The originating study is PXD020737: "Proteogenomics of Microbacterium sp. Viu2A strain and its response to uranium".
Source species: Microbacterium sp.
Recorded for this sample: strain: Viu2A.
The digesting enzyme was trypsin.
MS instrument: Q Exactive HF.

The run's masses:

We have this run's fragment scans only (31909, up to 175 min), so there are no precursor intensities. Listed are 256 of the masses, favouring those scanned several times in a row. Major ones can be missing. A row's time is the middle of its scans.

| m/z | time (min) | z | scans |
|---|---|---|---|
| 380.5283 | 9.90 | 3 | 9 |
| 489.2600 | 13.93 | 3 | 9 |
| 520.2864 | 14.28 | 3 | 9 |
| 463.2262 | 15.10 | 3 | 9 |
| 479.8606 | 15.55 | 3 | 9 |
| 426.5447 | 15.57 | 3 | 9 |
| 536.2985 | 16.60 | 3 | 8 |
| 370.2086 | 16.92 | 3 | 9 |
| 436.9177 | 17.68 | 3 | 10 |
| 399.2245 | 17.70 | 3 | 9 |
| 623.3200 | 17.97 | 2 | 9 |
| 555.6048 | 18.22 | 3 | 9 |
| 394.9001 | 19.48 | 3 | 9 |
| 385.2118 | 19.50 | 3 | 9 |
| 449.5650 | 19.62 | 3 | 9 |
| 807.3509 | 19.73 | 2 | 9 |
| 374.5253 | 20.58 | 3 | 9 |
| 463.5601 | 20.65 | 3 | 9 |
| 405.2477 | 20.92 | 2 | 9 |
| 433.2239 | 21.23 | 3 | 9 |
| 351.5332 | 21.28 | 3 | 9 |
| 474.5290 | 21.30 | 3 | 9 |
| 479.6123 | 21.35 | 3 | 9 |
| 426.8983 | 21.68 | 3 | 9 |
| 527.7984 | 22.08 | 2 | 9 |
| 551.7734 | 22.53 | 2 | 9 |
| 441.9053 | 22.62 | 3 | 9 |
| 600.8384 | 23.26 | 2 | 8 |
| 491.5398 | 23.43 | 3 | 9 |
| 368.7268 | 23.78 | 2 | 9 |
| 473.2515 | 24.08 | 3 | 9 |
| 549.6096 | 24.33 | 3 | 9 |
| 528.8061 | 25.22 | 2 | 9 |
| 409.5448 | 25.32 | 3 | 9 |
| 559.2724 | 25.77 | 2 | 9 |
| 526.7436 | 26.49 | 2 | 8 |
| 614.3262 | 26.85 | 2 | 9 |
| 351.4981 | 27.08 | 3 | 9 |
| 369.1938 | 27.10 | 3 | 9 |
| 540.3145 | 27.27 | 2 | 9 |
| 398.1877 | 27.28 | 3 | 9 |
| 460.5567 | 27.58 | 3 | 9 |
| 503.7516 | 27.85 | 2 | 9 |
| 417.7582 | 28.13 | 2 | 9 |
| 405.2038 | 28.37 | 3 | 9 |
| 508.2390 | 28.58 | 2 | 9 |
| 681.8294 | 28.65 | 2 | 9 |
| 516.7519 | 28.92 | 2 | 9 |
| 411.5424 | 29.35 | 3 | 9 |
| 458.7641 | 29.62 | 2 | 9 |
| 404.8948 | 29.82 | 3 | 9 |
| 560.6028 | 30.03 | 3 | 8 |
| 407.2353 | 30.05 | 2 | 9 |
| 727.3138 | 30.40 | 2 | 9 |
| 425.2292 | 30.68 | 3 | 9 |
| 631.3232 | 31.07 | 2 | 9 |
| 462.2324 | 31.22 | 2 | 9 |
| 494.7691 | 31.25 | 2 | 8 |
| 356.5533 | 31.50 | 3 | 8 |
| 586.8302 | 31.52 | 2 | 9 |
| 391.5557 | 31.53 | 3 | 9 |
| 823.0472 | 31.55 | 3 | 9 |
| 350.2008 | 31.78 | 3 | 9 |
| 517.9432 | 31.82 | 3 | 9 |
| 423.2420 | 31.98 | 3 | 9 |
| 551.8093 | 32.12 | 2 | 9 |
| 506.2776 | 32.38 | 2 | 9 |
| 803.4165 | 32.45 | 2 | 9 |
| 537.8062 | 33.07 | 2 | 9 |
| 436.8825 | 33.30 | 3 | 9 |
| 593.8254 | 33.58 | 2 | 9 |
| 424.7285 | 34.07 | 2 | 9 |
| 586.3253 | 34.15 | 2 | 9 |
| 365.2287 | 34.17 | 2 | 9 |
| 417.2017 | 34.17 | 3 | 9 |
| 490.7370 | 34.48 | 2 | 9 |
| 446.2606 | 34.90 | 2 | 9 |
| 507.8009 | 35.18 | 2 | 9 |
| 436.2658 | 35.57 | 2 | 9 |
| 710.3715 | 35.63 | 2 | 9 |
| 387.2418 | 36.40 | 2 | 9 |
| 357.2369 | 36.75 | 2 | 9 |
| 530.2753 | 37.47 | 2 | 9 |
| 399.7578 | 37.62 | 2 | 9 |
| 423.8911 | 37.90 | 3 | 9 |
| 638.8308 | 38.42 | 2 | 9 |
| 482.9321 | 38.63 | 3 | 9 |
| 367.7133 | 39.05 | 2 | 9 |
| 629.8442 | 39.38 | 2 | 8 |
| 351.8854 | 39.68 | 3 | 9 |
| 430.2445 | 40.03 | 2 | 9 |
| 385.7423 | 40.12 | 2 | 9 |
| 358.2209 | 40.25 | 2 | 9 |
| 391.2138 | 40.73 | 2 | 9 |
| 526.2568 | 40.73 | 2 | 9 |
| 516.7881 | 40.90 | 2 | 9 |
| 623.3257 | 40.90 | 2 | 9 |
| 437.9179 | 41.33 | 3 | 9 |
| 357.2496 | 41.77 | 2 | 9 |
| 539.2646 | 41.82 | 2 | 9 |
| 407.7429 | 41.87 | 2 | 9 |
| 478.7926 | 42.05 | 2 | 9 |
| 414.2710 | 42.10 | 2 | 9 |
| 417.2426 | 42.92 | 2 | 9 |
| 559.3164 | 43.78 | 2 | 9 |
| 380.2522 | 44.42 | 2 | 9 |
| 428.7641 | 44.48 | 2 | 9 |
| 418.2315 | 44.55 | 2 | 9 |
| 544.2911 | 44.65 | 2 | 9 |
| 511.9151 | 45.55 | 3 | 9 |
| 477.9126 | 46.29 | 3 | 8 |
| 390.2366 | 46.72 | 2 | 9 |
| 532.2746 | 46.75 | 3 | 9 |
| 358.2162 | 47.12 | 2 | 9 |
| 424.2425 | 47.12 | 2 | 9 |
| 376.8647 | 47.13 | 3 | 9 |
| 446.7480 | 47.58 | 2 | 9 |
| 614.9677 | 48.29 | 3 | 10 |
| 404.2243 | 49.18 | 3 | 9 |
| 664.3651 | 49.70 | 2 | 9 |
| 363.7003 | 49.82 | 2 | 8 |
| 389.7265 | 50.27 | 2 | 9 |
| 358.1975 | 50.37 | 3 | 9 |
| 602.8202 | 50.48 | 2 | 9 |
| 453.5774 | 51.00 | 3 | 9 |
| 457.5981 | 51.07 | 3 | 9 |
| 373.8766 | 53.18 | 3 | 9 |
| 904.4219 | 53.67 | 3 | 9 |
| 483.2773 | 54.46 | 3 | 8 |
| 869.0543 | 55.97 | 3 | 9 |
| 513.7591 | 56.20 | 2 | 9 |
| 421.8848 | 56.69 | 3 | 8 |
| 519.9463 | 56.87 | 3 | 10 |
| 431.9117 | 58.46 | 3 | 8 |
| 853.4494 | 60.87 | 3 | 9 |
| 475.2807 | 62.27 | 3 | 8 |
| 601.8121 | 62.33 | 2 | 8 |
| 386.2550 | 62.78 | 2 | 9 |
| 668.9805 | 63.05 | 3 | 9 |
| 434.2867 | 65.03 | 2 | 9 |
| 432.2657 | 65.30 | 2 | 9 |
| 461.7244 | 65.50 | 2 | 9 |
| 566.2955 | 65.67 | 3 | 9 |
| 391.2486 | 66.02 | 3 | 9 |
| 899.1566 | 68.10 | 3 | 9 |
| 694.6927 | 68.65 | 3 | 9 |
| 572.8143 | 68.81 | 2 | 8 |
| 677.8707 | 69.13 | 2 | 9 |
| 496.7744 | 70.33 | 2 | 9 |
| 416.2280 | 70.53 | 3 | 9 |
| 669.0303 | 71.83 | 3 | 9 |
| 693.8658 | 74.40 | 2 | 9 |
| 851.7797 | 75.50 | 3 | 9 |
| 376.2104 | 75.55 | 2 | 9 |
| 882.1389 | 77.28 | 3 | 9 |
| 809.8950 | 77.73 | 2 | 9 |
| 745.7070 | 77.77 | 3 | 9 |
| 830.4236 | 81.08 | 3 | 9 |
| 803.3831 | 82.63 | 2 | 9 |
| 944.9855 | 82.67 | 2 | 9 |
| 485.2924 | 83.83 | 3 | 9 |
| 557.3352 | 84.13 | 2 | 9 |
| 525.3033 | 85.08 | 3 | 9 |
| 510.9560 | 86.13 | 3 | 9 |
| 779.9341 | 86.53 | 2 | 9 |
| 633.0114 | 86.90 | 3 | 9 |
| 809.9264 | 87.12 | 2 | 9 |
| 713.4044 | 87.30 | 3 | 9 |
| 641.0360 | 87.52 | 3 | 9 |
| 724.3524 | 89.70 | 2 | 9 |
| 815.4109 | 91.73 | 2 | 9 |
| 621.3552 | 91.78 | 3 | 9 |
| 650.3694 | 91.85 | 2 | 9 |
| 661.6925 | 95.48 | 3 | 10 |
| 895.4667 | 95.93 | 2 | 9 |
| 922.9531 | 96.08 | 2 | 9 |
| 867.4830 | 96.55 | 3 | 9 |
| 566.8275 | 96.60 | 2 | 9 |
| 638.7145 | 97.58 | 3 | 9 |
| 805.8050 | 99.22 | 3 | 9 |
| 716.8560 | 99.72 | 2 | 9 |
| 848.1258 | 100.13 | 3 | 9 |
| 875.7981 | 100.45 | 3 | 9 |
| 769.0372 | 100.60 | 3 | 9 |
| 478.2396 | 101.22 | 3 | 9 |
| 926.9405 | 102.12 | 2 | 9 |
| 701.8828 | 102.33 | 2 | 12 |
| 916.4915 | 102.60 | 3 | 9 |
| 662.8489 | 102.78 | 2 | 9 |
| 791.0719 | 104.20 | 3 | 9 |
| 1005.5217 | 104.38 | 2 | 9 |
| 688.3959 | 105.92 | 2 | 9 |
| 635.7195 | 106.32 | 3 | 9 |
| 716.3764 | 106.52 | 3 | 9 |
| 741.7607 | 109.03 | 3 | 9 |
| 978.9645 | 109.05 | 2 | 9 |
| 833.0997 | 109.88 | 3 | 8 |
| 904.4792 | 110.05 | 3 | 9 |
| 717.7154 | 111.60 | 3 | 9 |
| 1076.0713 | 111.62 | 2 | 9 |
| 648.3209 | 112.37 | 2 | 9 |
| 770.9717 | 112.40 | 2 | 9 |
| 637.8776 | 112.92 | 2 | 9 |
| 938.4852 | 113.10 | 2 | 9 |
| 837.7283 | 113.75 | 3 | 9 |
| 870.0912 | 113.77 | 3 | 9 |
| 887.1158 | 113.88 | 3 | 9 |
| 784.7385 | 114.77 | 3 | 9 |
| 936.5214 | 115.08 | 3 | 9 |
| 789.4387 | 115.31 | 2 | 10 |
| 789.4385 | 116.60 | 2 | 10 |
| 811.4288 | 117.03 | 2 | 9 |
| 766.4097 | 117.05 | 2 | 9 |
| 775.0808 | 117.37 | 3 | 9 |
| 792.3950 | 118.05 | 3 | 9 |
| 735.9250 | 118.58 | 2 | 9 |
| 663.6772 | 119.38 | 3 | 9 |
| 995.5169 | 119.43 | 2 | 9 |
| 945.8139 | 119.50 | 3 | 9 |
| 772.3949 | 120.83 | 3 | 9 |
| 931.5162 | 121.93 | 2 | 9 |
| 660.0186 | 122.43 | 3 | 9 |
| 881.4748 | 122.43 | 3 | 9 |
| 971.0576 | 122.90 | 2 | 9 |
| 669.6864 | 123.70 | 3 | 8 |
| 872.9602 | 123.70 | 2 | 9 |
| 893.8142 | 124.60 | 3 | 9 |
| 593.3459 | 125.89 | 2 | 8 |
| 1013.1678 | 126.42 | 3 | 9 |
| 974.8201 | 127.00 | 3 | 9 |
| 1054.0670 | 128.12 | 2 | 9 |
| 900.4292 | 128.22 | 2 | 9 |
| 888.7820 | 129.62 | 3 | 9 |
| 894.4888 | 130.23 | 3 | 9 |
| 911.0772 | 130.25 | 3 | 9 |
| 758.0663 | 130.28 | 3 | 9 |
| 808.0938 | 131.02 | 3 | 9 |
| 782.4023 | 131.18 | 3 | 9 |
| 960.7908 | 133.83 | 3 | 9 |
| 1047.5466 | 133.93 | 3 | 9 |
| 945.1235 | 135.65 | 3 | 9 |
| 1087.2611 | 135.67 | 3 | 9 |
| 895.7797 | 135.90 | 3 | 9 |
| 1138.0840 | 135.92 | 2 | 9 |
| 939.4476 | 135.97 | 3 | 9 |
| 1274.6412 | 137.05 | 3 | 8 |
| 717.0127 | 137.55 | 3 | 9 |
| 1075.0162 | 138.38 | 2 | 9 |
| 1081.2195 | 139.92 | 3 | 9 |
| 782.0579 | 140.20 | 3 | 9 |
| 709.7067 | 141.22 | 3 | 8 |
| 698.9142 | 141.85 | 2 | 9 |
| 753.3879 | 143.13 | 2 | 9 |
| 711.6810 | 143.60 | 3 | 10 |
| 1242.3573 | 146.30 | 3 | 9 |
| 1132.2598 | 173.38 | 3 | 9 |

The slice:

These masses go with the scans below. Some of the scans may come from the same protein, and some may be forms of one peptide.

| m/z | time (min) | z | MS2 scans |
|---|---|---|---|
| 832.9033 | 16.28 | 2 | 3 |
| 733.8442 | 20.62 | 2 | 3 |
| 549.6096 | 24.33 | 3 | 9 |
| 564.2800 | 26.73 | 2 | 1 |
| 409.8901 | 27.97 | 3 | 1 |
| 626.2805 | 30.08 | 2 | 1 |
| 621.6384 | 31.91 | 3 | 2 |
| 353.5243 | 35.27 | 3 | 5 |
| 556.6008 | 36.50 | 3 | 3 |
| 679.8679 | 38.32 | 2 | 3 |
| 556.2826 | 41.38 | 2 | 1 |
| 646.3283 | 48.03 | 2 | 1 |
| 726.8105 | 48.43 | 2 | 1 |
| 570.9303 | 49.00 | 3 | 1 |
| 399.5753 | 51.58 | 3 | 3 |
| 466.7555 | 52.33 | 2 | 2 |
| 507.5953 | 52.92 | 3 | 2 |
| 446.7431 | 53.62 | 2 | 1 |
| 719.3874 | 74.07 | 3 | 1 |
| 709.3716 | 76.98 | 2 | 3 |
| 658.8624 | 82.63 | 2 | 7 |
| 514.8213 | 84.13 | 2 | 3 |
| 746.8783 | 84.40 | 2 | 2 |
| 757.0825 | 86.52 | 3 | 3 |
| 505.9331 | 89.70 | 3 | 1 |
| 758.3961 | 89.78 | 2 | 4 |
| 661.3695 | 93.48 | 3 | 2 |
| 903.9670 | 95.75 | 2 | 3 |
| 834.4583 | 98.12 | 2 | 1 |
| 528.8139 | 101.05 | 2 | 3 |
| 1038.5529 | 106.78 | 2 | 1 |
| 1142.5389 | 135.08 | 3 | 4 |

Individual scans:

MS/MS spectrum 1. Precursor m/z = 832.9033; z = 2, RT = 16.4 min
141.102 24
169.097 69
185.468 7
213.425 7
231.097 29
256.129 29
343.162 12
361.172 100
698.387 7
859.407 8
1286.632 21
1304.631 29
Marked peaks: {"361.172": "y4", "859.407": "y10", "231.097": "b2 +TE", "1304.631": "b14", "343.162": "y4-H2O", "1286.632": "b14-H2O", "141.102": "internal PA-CO", "169.097": "internal PA", "256.129": "internal PAS"}
Peptide matches: {"TESTTSAKPAAASTPASS": "uncertain"}

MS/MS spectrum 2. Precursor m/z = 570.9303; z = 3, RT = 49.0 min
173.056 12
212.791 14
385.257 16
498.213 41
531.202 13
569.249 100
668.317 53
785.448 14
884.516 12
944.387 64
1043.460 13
Marked peaks: {"498.213": "y3 +YC(+57.02)R", "569.249": "y4 +A", "668.317": "y5 +V", "173.056": "b2 +DG", "944.387": "b10", "1043.460": "b11 +V"}
Peptide matches: {"DGAGLKDGDDVVAYC(+57.02)R": "probable"}

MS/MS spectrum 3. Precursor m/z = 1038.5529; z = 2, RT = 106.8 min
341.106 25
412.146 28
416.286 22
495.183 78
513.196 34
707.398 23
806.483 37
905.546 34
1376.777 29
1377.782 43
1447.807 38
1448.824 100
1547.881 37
Marked peaks: {"416.286": "y4", "707.398": "y6 +QY", "806.483": "y7 +V", "905.546": "y8 +V", "1376.777": "y13", "1447.807": "y14 +A", "341.106": "b4-NH3", "412.146": "b5-NH3", "513.196": "b6-NH3", "1377.782": "y13 13C"}
Peptide matches: {"QGDGATVASGDLVVVQYLGVK": "probable"}

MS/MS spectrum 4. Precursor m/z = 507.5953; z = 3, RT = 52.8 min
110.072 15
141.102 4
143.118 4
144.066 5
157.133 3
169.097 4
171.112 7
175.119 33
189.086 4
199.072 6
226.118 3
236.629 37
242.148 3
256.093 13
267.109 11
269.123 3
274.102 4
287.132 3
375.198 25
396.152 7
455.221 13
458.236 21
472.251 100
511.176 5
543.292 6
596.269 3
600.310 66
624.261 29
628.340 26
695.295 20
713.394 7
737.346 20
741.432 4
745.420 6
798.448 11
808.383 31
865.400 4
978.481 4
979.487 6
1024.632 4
Marked peaks: {"175.119": "y1 +R", "375.198": "y3 +AE", "472.251": "y4 +P", "236.629": "y4++", "543.292": "y5 +A", "600.310": "y6 +G", "713.394": "y7 +L", "624.261": "b5", "737.346": "b6 +I", "808.383": "b7 +A", "978.481": "b9 +LG", "287.132": "y2-NH3", "455.221": "y4-NH3", "596.269": "a5", "141.102": "internal AP-CO", "143.118": "internal LG-CO", "169.097": "internal AP", "171.112": "internal LG", "226.118": "internal GAP", "242.148": "internal ALG", "267.109": "internal EH", "396.152": "internal EHE", "511.176": "internal DEHE", "110.072": "Imm-H"}
Peptide matches: {"LDEHEIALGAPAER": "secure"}
Likely co-fragmented peptide: DTGLGLPEGR [z=2] - b3 274.102, y4 458.236, y6 628.340, y8 798.448

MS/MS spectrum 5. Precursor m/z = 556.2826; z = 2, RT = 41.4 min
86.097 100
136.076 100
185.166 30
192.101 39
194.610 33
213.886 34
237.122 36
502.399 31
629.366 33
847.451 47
Marked peaks: {"629.366": "y6", "847.451": "y8 +SM", "237.122": "a2", "86.097": "Imm-L/I", "136.076": "Imm-Y"}
Peptide matches: {"YTSMALAQAR": "uncertain"}

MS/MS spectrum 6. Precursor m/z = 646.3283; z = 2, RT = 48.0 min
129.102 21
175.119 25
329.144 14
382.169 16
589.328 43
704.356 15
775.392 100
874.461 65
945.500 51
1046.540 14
Marked peaks: {"175.119": "y1 +R", "589.328": "y5", "704.356": "y6 +D", "775.392": "y7 +A", "874.461": "y8 +V", "945.500": "y9 +A", "1046.540": "y10 +T", "329.144": "b4-H2O"}
Peptide matches: {"SGTTAVADVVTDR": "secure"}

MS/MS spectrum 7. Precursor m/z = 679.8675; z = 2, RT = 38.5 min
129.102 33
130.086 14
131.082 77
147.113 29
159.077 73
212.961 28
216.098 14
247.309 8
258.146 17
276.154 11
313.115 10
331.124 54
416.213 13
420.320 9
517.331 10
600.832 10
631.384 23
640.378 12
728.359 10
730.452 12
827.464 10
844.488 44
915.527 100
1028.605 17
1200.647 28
Marked peaks: {"147.113": "y1 +K", "276.154": "y2 +E", "517.331": "y4 +KL", "631.384": "y5 +N", "730.452": "y6 +V", "844.488": "y7 +N", "915.527": "y8 +A", "1028.605": "y9 +L", "1200.647": "y11 +GD", "600.832": "y11++", "159.077": "b2 +SA", "216.098": "b3 +G", "331.124": "b4 +D", "728.359": "b8", "129.102": "y1-H2O", "130.086": "y1-NH3", "258.146": "y2-H2O", "827.464": "y7-NH3", "313.115": "b4-H2O", "131.082": "a2"}
Peptide matches: {"SAGDLANVNKLEK": "secure"}

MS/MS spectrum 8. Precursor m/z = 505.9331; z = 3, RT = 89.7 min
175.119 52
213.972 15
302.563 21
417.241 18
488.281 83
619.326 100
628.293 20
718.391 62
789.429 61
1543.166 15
Marked peaks: {"175.119": "y1 +R", "417.241": "y3 +LE", "488.281": "y4 +A", "619.326": "y5 +M", "718.391": "y6 +V", "789.429": "y7 +A", "628.293": "b7"}
Peptide matches: {"IAEDAGAVAVMALER": "secure"}

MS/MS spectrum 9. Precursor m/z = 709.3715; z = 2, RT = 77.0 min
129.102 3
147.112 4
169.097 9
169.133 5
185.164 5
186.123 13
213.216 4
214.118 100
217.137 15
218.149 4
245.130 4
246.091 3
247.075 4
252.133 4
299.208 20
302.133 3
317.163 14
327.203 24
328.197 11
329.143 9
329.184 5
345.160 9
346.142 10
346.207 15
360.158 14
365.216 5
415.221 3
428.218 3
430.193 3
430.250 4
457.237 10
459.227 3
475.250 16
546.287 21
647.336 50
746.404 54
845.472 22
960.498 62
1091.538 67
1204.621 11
Marked peaks: {"147.112": "y1 +K", "218.149": "y2 +A", "346.207": "y3 +Q", "475.250": "y4 +E", "546.287": "y5 +A", "647.336": "y6 +T", "746.404": "y7 +V", "845.472": "y8 +V", "960.498": "y9 +D", "1091.538": "y10 +M", "1204.621": "y11 +I", "214.118": "b3 +GGV", "327.203": "b4 +I", "129.102": "y1-H2O", "328.197": "y3-H2O", "329.184": "y3-NH3", "457.237": "y4-H2O", "186.123": "a3", "299.208": "a4", "217.137": "internal IM-CO", "245.130": "internal IM", "247.075": "internal MD", "302.133": "internal TAE", "329.143": "internal AEQ", "346.142": "internal MDV", "360.158": "internal IMD", "415.221": "internal DVVT", "430.193": "internal TAEQ", "459.227": "internal VIMD"}
Peptide matches: {"GGVIMDVVTAEQAK": "secure"}

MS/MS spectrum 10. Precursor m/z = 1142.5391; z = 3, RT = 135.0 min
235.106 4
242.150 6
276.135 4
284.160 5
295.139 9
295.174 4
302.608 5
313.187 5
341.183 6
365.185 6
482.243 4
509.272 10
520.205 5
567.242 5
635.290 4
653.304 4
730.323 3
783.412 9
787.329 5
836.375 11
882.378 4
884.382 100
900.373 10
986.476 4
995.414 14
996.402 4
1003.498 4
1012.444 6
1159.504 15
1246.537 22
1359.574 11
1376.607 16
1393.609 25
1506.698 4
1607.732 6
Marked peaks: nothing assigned
Peptide matches: no confident match

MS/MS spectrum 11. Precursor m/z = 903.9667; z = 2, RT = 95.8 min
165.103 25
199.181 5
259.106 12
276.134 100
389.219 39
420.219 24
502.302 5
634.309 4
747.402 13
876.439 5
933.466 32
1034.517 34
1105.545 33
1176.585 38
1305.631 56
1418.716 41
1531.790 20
Marked peaks: {"420.219": "y4", "634.309": "y6 +VD", "747.402": "y7 +I", "876.439": "y8 +E", "933.466": "y9 +G", "1034.517": "y10 +T", "1105.545": "y11 +A", "1176.585": "y12 +A", "1305.631": "y13 +E", "1418.716": "y14 +I", "1531.790": "y15 +I", "276.134": "b2 +FQ", "389.219": "b3 +I", "502.302": "b4 +I", "259.106": "b2-NH3"}
Peptide matches: {"FQIIEAATGEIVDSSAR": "secure"}

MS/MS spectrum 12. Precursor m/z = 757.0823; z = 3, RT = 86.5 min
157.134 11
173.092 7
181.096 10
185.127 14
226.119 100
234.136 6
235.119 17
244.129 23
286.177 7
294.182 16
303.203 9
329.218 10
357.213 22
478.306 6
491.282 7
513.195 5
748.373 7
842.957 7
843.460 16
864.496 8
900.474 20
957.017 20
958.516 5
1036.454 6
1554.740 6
Marked peaks: {"303.203": "y3 +GVK", "491.282": "y5 +ST", "842.957": "y16++", "900.474": "y17++ +D", "957.017": "y18++ +L", "173.092": "b2 +AT", "244.129": "b3 +A", "357.213": "b4 +L", "286.177": "y3-NH3", "226.119": "b3-H2O", "329.218": "a4", "157.134": "internal AL-CO", "185.127": "internal AL"}
Peptide matches: {"ATALLDSGANLQRPLWASTGVK": "probable"}

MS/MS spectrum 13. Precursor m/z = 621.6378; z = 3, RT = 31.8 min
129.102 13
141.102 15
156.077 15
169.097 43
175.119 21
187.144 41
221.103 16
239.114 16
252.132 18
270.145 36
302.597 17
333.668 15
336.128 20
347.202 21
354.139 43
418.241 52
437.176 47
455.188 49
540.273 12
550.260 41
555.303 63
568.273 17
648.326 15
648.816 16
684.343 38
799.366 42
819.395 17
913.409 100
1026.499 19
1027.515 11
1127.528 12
Marked peaks: {"175.119": "y1 +R", "347.202": "y3 +TA", "418.241": "y4 +A", "555.303": "y5 +H", "684.343": "y6 +E", "799.366": "y7 +D", "913.409": "y8 +N", "1026.499": "y9 +I", "1127.528": "y10 +T", "648.326": "y12++ +PA", "354.139": "b3 +TDH", "455.188": "b4 +T", "568.273": "b5 +L", "333.668": "y6-H2O++", "336.128": "b3-H2O", "437.176": "b4-H2O", "550.260": "b5-H2O", "819.395": "b8-H2O", "141.102": "internal PA-CO", "169.097": "internal PA", "221.103": "internal HT-H2O", "239.114": "internal HT", "270.145": "internal PAT"}
Peptide matches: {"TDHTLPATINDEHATAR": "secure"}

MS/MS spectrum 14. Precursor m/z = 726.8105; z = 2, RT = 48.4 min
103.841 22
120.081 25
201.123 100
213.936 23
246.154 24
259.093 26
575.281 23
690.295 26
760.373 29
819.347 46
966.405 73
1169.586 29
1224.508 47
Marked peaks: {"246.154": "y2 +AR", "575.281": "y5 +EAE", "690.295": "y6 +D", "819.347": "y7 +E", "966.405": "y8 +F", "1224.508": "y10 +EE", "201.123": "a2", "259.093": "internal EE", "120.081": "Imm-F"}
Peptide matches: {"EVEEFEDEAEAR": "secure"}

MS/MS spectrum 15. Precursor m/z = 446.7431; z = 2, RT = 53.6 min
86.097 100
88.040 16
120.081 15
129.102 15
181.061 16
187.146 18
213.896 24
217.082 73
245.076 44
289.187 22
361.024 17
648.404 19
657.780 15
Marked peaks: {"289.187": "y3 +AAK", "648.404": "y6 +LFV", "245.076": "b2 +DE", "129.102": "y1-H2O", "88.040": "a1", "217.082": "a2", "86.097": "Imm-L/I", "120.081": "Imm-F"}
Peptide matches: {"DELFVAAK": "probable"}

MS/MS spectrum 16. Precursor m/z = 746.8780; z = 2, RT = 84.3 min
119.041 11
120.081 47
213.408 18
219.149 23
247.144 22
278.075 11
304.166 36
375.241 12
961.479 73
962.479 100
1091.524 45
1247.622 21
Marked peaks: {"961.479": "y9", "247.144": "b2 +VF", "304.166": "b3 +G", "219.149": "a2", "120.081": "Imm-F"}
Peptide matches: {"VFGVEPSEVTAAMR": "uncertain"}

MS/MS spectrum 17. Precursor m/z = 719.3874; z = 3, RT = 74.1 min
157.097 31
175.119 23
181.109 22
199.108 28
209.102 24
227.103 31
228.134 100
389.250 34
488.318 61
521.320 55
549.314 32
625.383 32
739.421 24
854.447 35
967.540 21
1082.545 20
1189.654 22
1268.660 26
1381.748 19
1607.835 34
Marked peaks: {"175.119": "y1 +R", "389.250": "y3 +IT", "488.318": "y4 +V", "625.383": "y5 +H", "739.421": "y6 +N", "854.447": "y7 +D", "967.540": "y8 +L", "1268.660": "y11 +SVD", "1381.748": "y12 +L", "1607.835": "y14 +PE", "157.097": "b2 +GV", "228.134": "b3 +A", "549.314": "b6 +LAH", "521.320": "a6", "181.109": "internal AH-CO", "199.108": "internal PE-CO", "209.102": "internal AH", "227.103": "internal PE"}
Peptide matches: {"GVALAHPELSVDLDNHVITR": "secure"}

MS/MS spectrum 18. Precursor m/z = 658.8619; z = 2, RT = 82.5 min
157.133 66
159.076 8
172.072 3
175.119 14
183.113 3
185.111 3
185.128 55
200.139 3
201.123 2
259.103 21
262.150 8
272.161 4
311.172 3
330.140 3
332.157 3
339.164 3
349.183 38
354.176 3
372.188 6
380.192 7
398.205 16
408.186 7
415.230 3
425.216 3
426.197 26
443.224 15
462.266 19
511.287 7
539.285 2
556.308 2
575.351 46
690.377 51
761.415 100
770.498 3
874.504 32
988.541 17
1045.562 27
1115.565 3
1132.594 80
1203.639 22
Marked peaks: {"175.119": "y1 +R", "262.150": "y2 +S", "349.183": "y3 +S", "462.266": "y4 +I", "575.351": "y5 +L", "690.377": "y6 +D", "761.415": "y7 +A", "874.504": "y8 +L", "988.541": "y9 +N", "1045.562": "y10 +G", "1132.594": "y11 +S", "1203.639": "y12 +A", "185.128": "b2 +IA", "272.161": "b3 +S", "443.224": "b5 +GN", "556.308": "b6 +L", "332.157": "y3-NH3", "1115.565": "y11-NH3", "311.172": "b4-H2O", "425.216": "b5-H2O", "426.197": "b5-NH3", "539.285": "b6-NH3", "157.133": "a2", "415.230": "a5", "159.076": "internal AS", "172.072": "internal GN", "183.113": "internal IS-H2O", "201.123": "internal IS", "259.103": "internal SGN", "330.140": "internal ASGN", "372.188": "internal SGNL"}
Peptide matches: {"IASGNLADLISSR": "secure"}

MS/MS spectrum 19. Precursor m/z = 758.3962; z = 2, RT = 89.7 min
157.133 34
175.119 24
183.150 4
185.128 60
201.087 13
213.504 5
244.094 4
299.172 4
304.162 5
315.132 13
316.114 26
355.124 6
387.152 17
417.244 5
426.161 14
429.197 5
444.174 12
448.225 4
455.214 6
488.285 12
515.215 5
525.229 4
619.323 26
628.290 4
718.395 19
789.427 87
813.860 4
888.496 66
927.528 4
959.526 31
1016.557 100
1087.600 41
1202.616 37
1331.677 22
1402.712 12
Same neutral mass as scan 8, at another charge and at about the same time. Recurring here: that scan's b7, y1, y3, y4, y5, y6 and y7.
Marked peaks: {"175.119": "y1 +R", "304.162": "y2 +E", "417.244": "y3 +L", "488.285": "y4 +A", "619.323": "y5 +M", "718.395": "y6 +V", "789.427": "y7 +A", "888.496": "y8 +V", "959.526": "y9 +A", "1016.557": "y10 +G", "1087.600": "y11 +A", "1202.616": "y12 +D", "1331.677": "y13 +E", "1402.712": "y14 +A", "185.128": "b2 +IA", "429.197": "b4 +ED", "628.290": "b7 +AGA", "157.133": "a2", "201.087": "internal AE", "244.094": "internal DAG", "299.172": "internal AGAV", "315.132": "internal DAGA", "316.114": "internal AED", "387.152": "internal AEDA"}
Peptide matches: {"IAEDAGAVAVMALER": "secure"}

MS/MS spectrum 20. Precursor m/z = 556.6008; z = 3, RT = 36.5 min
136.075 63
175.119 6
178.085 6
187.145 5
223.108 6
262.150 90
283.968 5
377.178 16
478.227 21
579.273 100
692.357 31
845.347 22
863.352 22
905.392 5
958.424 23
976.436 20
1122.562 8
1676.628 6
Marked peaks: {"175.119": "y1 +R", "262.150": "y2 +S", "377.178": "y3 +D", "478.227": "y4 +T", "579.273": "y5 +T", "692.357": "y6 +I", "1122.562": "y10", "863.352": "b8", "976.436": "b9 +I", "845.347": "b8-H2O", "958.424": "b9-H2O", "223.108": "a2", "136.075": "Imm-Y"}
Peptide matches: {"YSTGHTESIITTDSR": "secure"}

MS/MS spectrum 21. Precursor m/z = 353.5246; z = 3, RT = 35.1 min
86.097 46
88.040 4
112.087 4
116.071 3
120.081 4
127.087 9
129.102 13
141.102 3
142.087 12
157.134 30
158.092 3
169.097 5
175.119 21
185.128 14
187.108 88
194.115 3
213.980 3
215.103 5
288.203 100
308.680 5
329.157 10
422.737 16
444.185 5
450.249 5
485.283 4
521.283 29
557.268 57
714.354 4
Marked peaks: {"175.119": "y1 +R", "288.203": "y2 +I", "308.680": "y5++ +RGD", "422.737": "y7++ +LD", "215.103": "b2 +DV", "158.092": "y1-NH3", "714.354": "y6-NH3", "88.040": "a1", "187.108": "a2", "329.157": "internal DRG", "444.185": "internal DRGD", "86.097": "Imm-L/I", "112.087": "Imm-R-NH3"}
Peptide matches: {"DVLDRGDIR": "secure"}

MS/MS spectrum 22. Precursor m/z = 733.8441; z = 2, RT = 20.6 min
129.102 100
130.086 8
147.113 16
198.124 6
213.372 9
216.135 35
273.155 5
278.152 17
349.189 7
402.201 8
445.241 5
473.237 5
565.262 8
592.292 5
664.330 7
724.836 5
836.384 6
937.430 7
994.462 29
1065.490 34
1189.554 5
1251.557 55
Marked peaks: {"147.113": "y1 +K", "278.152": "y2 +M", "349.189": "y3 +A", "565.262": "y5 +SE", "664.330": "y6 +V", "836.384": "y8 +GD", "937.430": "y9 +T", "994.462": "y10 +G", "1065.490": "y11 +A", "1251.557": "y13 +GE", "216.135": "b2 +SK", "273.155": "b3 +G", "402.201": "b4 +E", "473.237": "b5 +A", "1189.554": "b13", "129.102": "y1-H2O", "130.086": "y1-NH3", "198.124": "b2-H2O", "445.241": "a5", "724.836": "precursor-H2O++"}
Peptide matches: {"SKGEAGTGDVSEAMK": "secure"}

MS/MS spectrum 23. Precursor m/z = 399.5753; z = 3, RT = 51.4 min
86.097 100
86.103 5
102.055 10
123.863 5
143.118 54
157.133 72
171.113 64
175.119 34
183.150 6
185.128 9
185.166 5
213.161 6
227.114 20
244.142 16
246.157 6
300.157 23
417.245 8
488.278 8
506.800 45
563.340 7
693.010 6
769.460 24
Marked peaks: {"175.119": "y1 +R", "417.245": "y3 +LE", "488.278": "y4 +A", "769.460": "y7 +PLA", "506.800": "y9++ +SR", "563.340": "y10++ +L", "185.128": "b2 +AL", "157.133": "a2", "244.142": "internal SR", "86.097": "Imm-L/I", "102.055": "Imm-E"}
Peptide matches: {"ALSRPLAALER": "secure"}

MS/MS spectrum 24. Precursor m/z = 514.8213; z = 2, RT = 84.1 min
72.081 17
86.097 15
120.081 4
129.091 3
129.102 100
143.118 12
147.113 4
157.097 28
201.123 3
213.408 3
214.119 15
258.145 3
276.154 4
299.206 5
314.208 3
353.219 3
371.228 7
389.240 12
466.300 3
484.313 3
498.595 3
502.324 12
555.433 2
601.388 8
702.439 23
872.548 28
Marked peaks: {"147.113": "y1 +K", "276.154": "y2 +E", "389.240": "y3 +L", "502.324": "y4 +L", "601.388": "y5 +V", "702.439": "y6 +T", "872.548": "y8 +GL", "157.097": "b2 +GV", "214.119": "b3 +G", "258.145": "y2-H2O", "371.228": "y3-H2O", "484.313": "y4-H2O", "129.102": "a2", "201.123": "internal TV", "314.208": "internal LTV", "72.081": "Imm-V", "86.097": "Imm-L/I"}
Peptide matches: {"GVGLTVLLEK": "secure"}

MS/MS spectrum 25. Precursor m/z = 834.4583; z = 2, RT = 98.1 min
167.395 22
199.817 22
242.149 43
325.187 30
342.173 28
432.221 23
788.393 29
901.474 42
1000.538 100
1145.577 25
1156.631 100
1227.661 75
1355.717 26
Marked peaks: {"432.221": "y4", "788.393": "y8", "901.474": "y9 +I", "1000.538": "y10 +V", "1156.631": "y12 +GV", "1227.661": "y13 +A", "1355.717": "y15 +GA", "242.149": "b3 +AVA"}
Peptide matches: {"AVAAGAAGVVIGALDAEGR": "probable"}

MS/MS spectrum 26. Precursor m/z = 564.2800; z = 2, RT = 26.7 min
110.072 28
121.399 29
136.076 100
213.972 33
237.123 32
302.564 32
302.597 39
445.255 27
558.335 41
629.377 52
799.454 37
Marked peaks: {"445.255": "y4", "558.335": "y5 +L", "629.377": "y6 +A", "237.123": "a2", "136.076": "Imm-Y"}
Peptide matches: {"YTSM(+15.99)ALAQAR": "probable"}

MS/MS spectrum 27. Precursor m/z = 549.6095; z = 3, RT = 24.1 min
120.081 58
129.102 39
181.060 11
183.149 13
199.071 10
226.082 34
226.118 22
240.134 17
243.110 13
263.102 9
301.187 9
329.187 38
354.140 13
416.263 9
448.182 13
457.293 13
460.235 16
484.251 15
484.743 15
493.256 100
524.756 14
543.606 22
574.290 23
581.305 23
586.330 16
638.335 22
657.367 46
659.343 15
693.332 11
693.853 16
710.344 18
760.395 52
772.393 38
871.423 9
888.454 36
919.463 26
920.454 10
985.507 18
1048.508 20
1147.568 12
Marked peaks: {"301.187": "y3 +GPK", "457.293": "y4 +R", "586.330": "y5 +E", "657.367": "y6 +A", "329.187": "y6++", "772.393": "y7 +D", "919.463": "y8 +F", "460.235": "y8++", "1048.508": "y9 +E", "524.756": "y9++", "1147.568": "y10 +V", "574.290": "y10++", "638.335": "y11++ +K", "129.102": "y1-H2O", "693.853": "y12-NH3++", "226.082": "b2-H2O", "354.140": "b3-H2O", "581.305": "b5-H2O", "710.344": "b6-H2O", "543.606": "precursor-H2O+++", "243.110": "internal NQ", "263.102": "internal FD", "120.081": "Imm-F"}
Peptide matches: {"ENQKVEFDAERGPK": "secure"}

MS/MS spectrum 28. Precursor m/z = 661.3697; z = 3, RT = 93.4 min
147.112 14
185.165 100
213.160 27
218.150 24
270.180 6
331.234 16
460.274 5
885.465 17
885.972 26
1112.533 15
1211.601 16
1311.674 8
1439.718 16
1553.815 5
Marked peaks: {"147.112": "y1 +K", "218.150": "y2 +A", "331.234": "y3 +L", "460.274": "y4 +E", "885.465": "y18++", "213.160": "b2 +IV", "270.180": "b3 +G", "1553.815": "y15-NH3", "185.165": "a2", "885.972": "y18++ 13C"}
Peptide matches: {"IVGAAAEEGRDLAAVVELAK": "probable"}

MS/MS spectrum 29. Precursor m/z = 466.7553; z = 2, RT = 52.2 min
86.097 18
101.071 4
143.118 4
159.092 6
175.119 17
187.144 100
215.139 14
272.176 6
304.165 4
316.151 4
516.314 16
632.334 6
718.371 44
Marked peaks: {"175.119": "y1 +R", "304.165": "y2 +E", "516.314": "y4 +LV", "718.371": "y6 +SD", "215.139": "b2 +TL", "187.144": "a2", "316.151": "internal LSD", "86.097": "Imm-L/I"}
Peptide matches: {"TLSDLVER": "secure"}

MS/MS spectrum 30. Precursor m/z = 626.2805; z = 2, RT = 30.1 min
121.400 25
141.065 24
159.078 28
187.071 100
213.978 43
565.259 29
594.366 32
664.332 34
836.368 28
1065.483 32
Against scan 22, the neutral mass is about 215.13 Da lighter. The peaks in common include scan 22's y5, y6, y8 and y11. Moved by the same mass: that scan's b4 to 187.071 (b2 here).
Marked peaks: {"565.259": "y5", "664.332": "y6 +V", "836.368": "y8 +GD", "1065.483": "y11 +AGT", "187.071": "b2 +GE", "159.078": "a2"}
Peptide matches: {"GEAGTGDVSEAMK": "probable"}

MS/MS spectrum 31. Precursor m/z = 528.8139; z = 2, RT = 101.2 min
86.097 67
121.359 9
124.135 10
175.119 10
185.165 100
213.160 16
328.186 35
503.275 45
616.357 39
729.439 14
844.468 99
Marked peaks: {"175.119": "y1 +R", "503.275": "y4 +AAW", "616.357": "y5 +I", "729.439": "y6 +L", "844.468": "y7 +D", "213.160": "b2 +VI", "328.186": "b3 +D", "185.165": "a2", "86.097": "Imm-L/I"}
Peptide matches: {"VIDLIAAWR": "secure"}

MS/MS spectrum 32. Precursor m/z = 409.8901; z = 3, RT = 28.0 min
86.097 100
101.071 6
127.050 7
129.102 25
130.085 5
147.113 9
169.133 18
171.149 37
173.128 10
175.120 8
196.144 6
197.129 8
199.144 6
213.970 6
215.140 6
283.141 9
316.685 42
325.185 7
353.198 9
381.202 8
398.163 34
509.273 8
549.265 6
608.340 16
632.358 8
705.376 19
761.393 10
Marked peaks: {"175.120": "y1 +R", "632.358": "y5", "316.685": "y5++", "199.144": "b2 +VV", "171.149": "a2", "283.141": "internal PGQ", "101.071": "Imm-Q"}
Peptide matches: {"VVPGQDPGFRR": "probable"}

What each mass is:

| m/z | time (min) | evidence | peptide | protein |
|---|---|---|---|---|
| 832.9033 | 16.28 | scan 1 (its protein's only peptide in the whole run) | TESTTSAKPAAASTPASS (uncertain) | FmdB family transcriptional regulator (A0ACD4B3C2), if the peptide is right (rests on one peptide) |
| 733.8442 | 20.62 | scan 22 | SKGEAGTGDVSEAMK | pdxS |
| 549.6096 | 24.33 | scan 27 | ENQKVEFDAERGPK | Cold-shock protein (A0ACD4B760) |
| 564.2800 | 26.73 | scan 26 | YTSM(+15.99)ALAQAR | hemB |
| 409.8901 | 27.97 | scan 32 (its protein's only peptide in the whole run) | VVPGQDPGFRR | DNA topoisomerase (A0AAJ5V6L3) (rests on one peptide) |
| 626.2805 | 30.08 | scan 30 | GEAGTGDVSEAMK | pdxS |
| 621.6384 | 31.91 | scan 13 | TDHTLPATINDEHATAR | Amidohydrolase (A0ACD4B6Y9) |
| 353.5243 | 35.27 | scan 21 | DVLDRGDIR | ferredoxin--NADP(+) reductase (A0AAJ5SKX8) |
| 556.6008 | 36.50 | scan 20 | YSTGHTESIITTDSR | proA |
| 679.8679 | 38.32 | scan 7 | SAGDLANVNKLEK | Superoxide dismutase (A0A4Y4B8U6) |
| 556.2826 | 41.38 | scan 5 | YTSMALAQAR (uncertain) | hemB, if the peptide is right |
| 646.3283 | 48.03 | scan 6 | SGTTAVADVVTDR | Amidohydrolase family protein (A0AAJ6AQK0) |
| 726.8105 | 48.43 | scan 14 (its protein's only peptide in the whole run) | EVEEFEDEAEAR | SURF1-like protein (A0A4Y4B9M0) (rests on one peptide) |
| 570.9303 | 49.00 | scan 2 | DGAGLKDGDDVVAYC(+57.02)R | Sulfurtransferase (A0A4Y4B5P2) |
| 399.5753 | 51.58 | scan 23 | ALSRPLAALER | trpC1 |
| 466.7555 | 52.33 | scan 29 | TLSDLVER | polA |
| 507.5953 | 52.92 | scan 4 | LDEHEIALGAPAER | ferredoxin--NADP(+) reductase (A0AAJ5SKX8) |
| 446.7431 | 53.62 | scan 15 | DELFVAAK | pdxS |
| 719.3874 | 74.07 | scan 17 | GVALAHPELSVDLDNHVITR | dhaK |
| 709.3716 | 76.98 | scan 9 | GGVIMDVVTAEQAK | pdxS |
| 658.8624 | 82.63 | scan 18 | IASGNLADLISSR | tal |
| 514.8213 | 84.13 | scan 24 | GVGLTVLLEK | dhaK |
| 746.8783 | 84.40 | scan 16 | VFGVEPSEVTAAMR (uncertain) | polA, if the peptide is right |
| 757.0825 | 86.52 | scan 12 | ATALLDSGANLQRPLWASTGVK | tal |
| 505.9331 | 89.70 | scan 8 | IAEDAGAVAVMALER | pdxS |
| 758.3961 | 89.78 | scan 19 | IAEDAGAVAVMALER | pdxS |
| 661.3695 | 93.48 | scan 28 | IVGAAAEEGRDLAAVVELAK | dhaK |
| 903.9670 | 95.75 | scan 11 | FQIIEAATGEIVDSSAR | Peptidyl-prolyl cis-trans isomerase (A0AAD3X4C4) |
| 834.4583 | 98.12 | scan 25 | AVAAGAAGVVIGALDAEGR | cutC |
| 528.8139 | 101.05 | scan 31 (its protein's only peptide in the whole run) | VIDLIAAWR | Large exoprotein (A0A4Y4B4D8) (rests on one peptide) |
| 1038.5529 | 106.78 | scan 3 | QGDGATVASGDLVVVQYLGVK | Peptidyl-prolyl cis-trans isomerase (A0AAD3X4C4) |
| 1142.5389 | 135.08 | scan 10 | not assigned | - |

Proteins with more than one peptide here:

- Scans 3 and 11: 2 peptides of Peptidyl-prolyl cis-trans isomerase (F6W70_06600, A0AAD3X4C4, Microbacterium maritypicum). These scans cover residues 100-116 and 219-239 of its 320 residues.
- Scans 4 and 21: 2 peptides of ferredoxin--NADP(+) reductase (PWF71_13845, A0AAJ5SKX8, Microbacterium maritypicum). These scans cover residues 66-74 and 426-439 of its 457 residues.
- Scans 8, 9, 15, 19, 22 and 30: 5 peptides of Pyridoxal 5'-phosphate synthase subunit PdxS (pdxS, A0AAD3X558, Microbacterium maritypicum). These scans cover residues 22-50, 151-165 and 183-190 of its 297 residues.
- Scans 12 and 18: 2 peptides of Transaldolase (tal, A0ACD4BAX5, Microbacterium maritypicum). These scans cover residues 25-37 and 253-274 of its 370 residues.
- Scans 17, 24 and 28: 3 peptides of phosphoenolpyruvate--glycerone phosphotransferase (dhaK, A0AAJ6AQX5, Microbacterium maritypicum). These scans cover residues 18-37 and 149-178 of its 330 residues.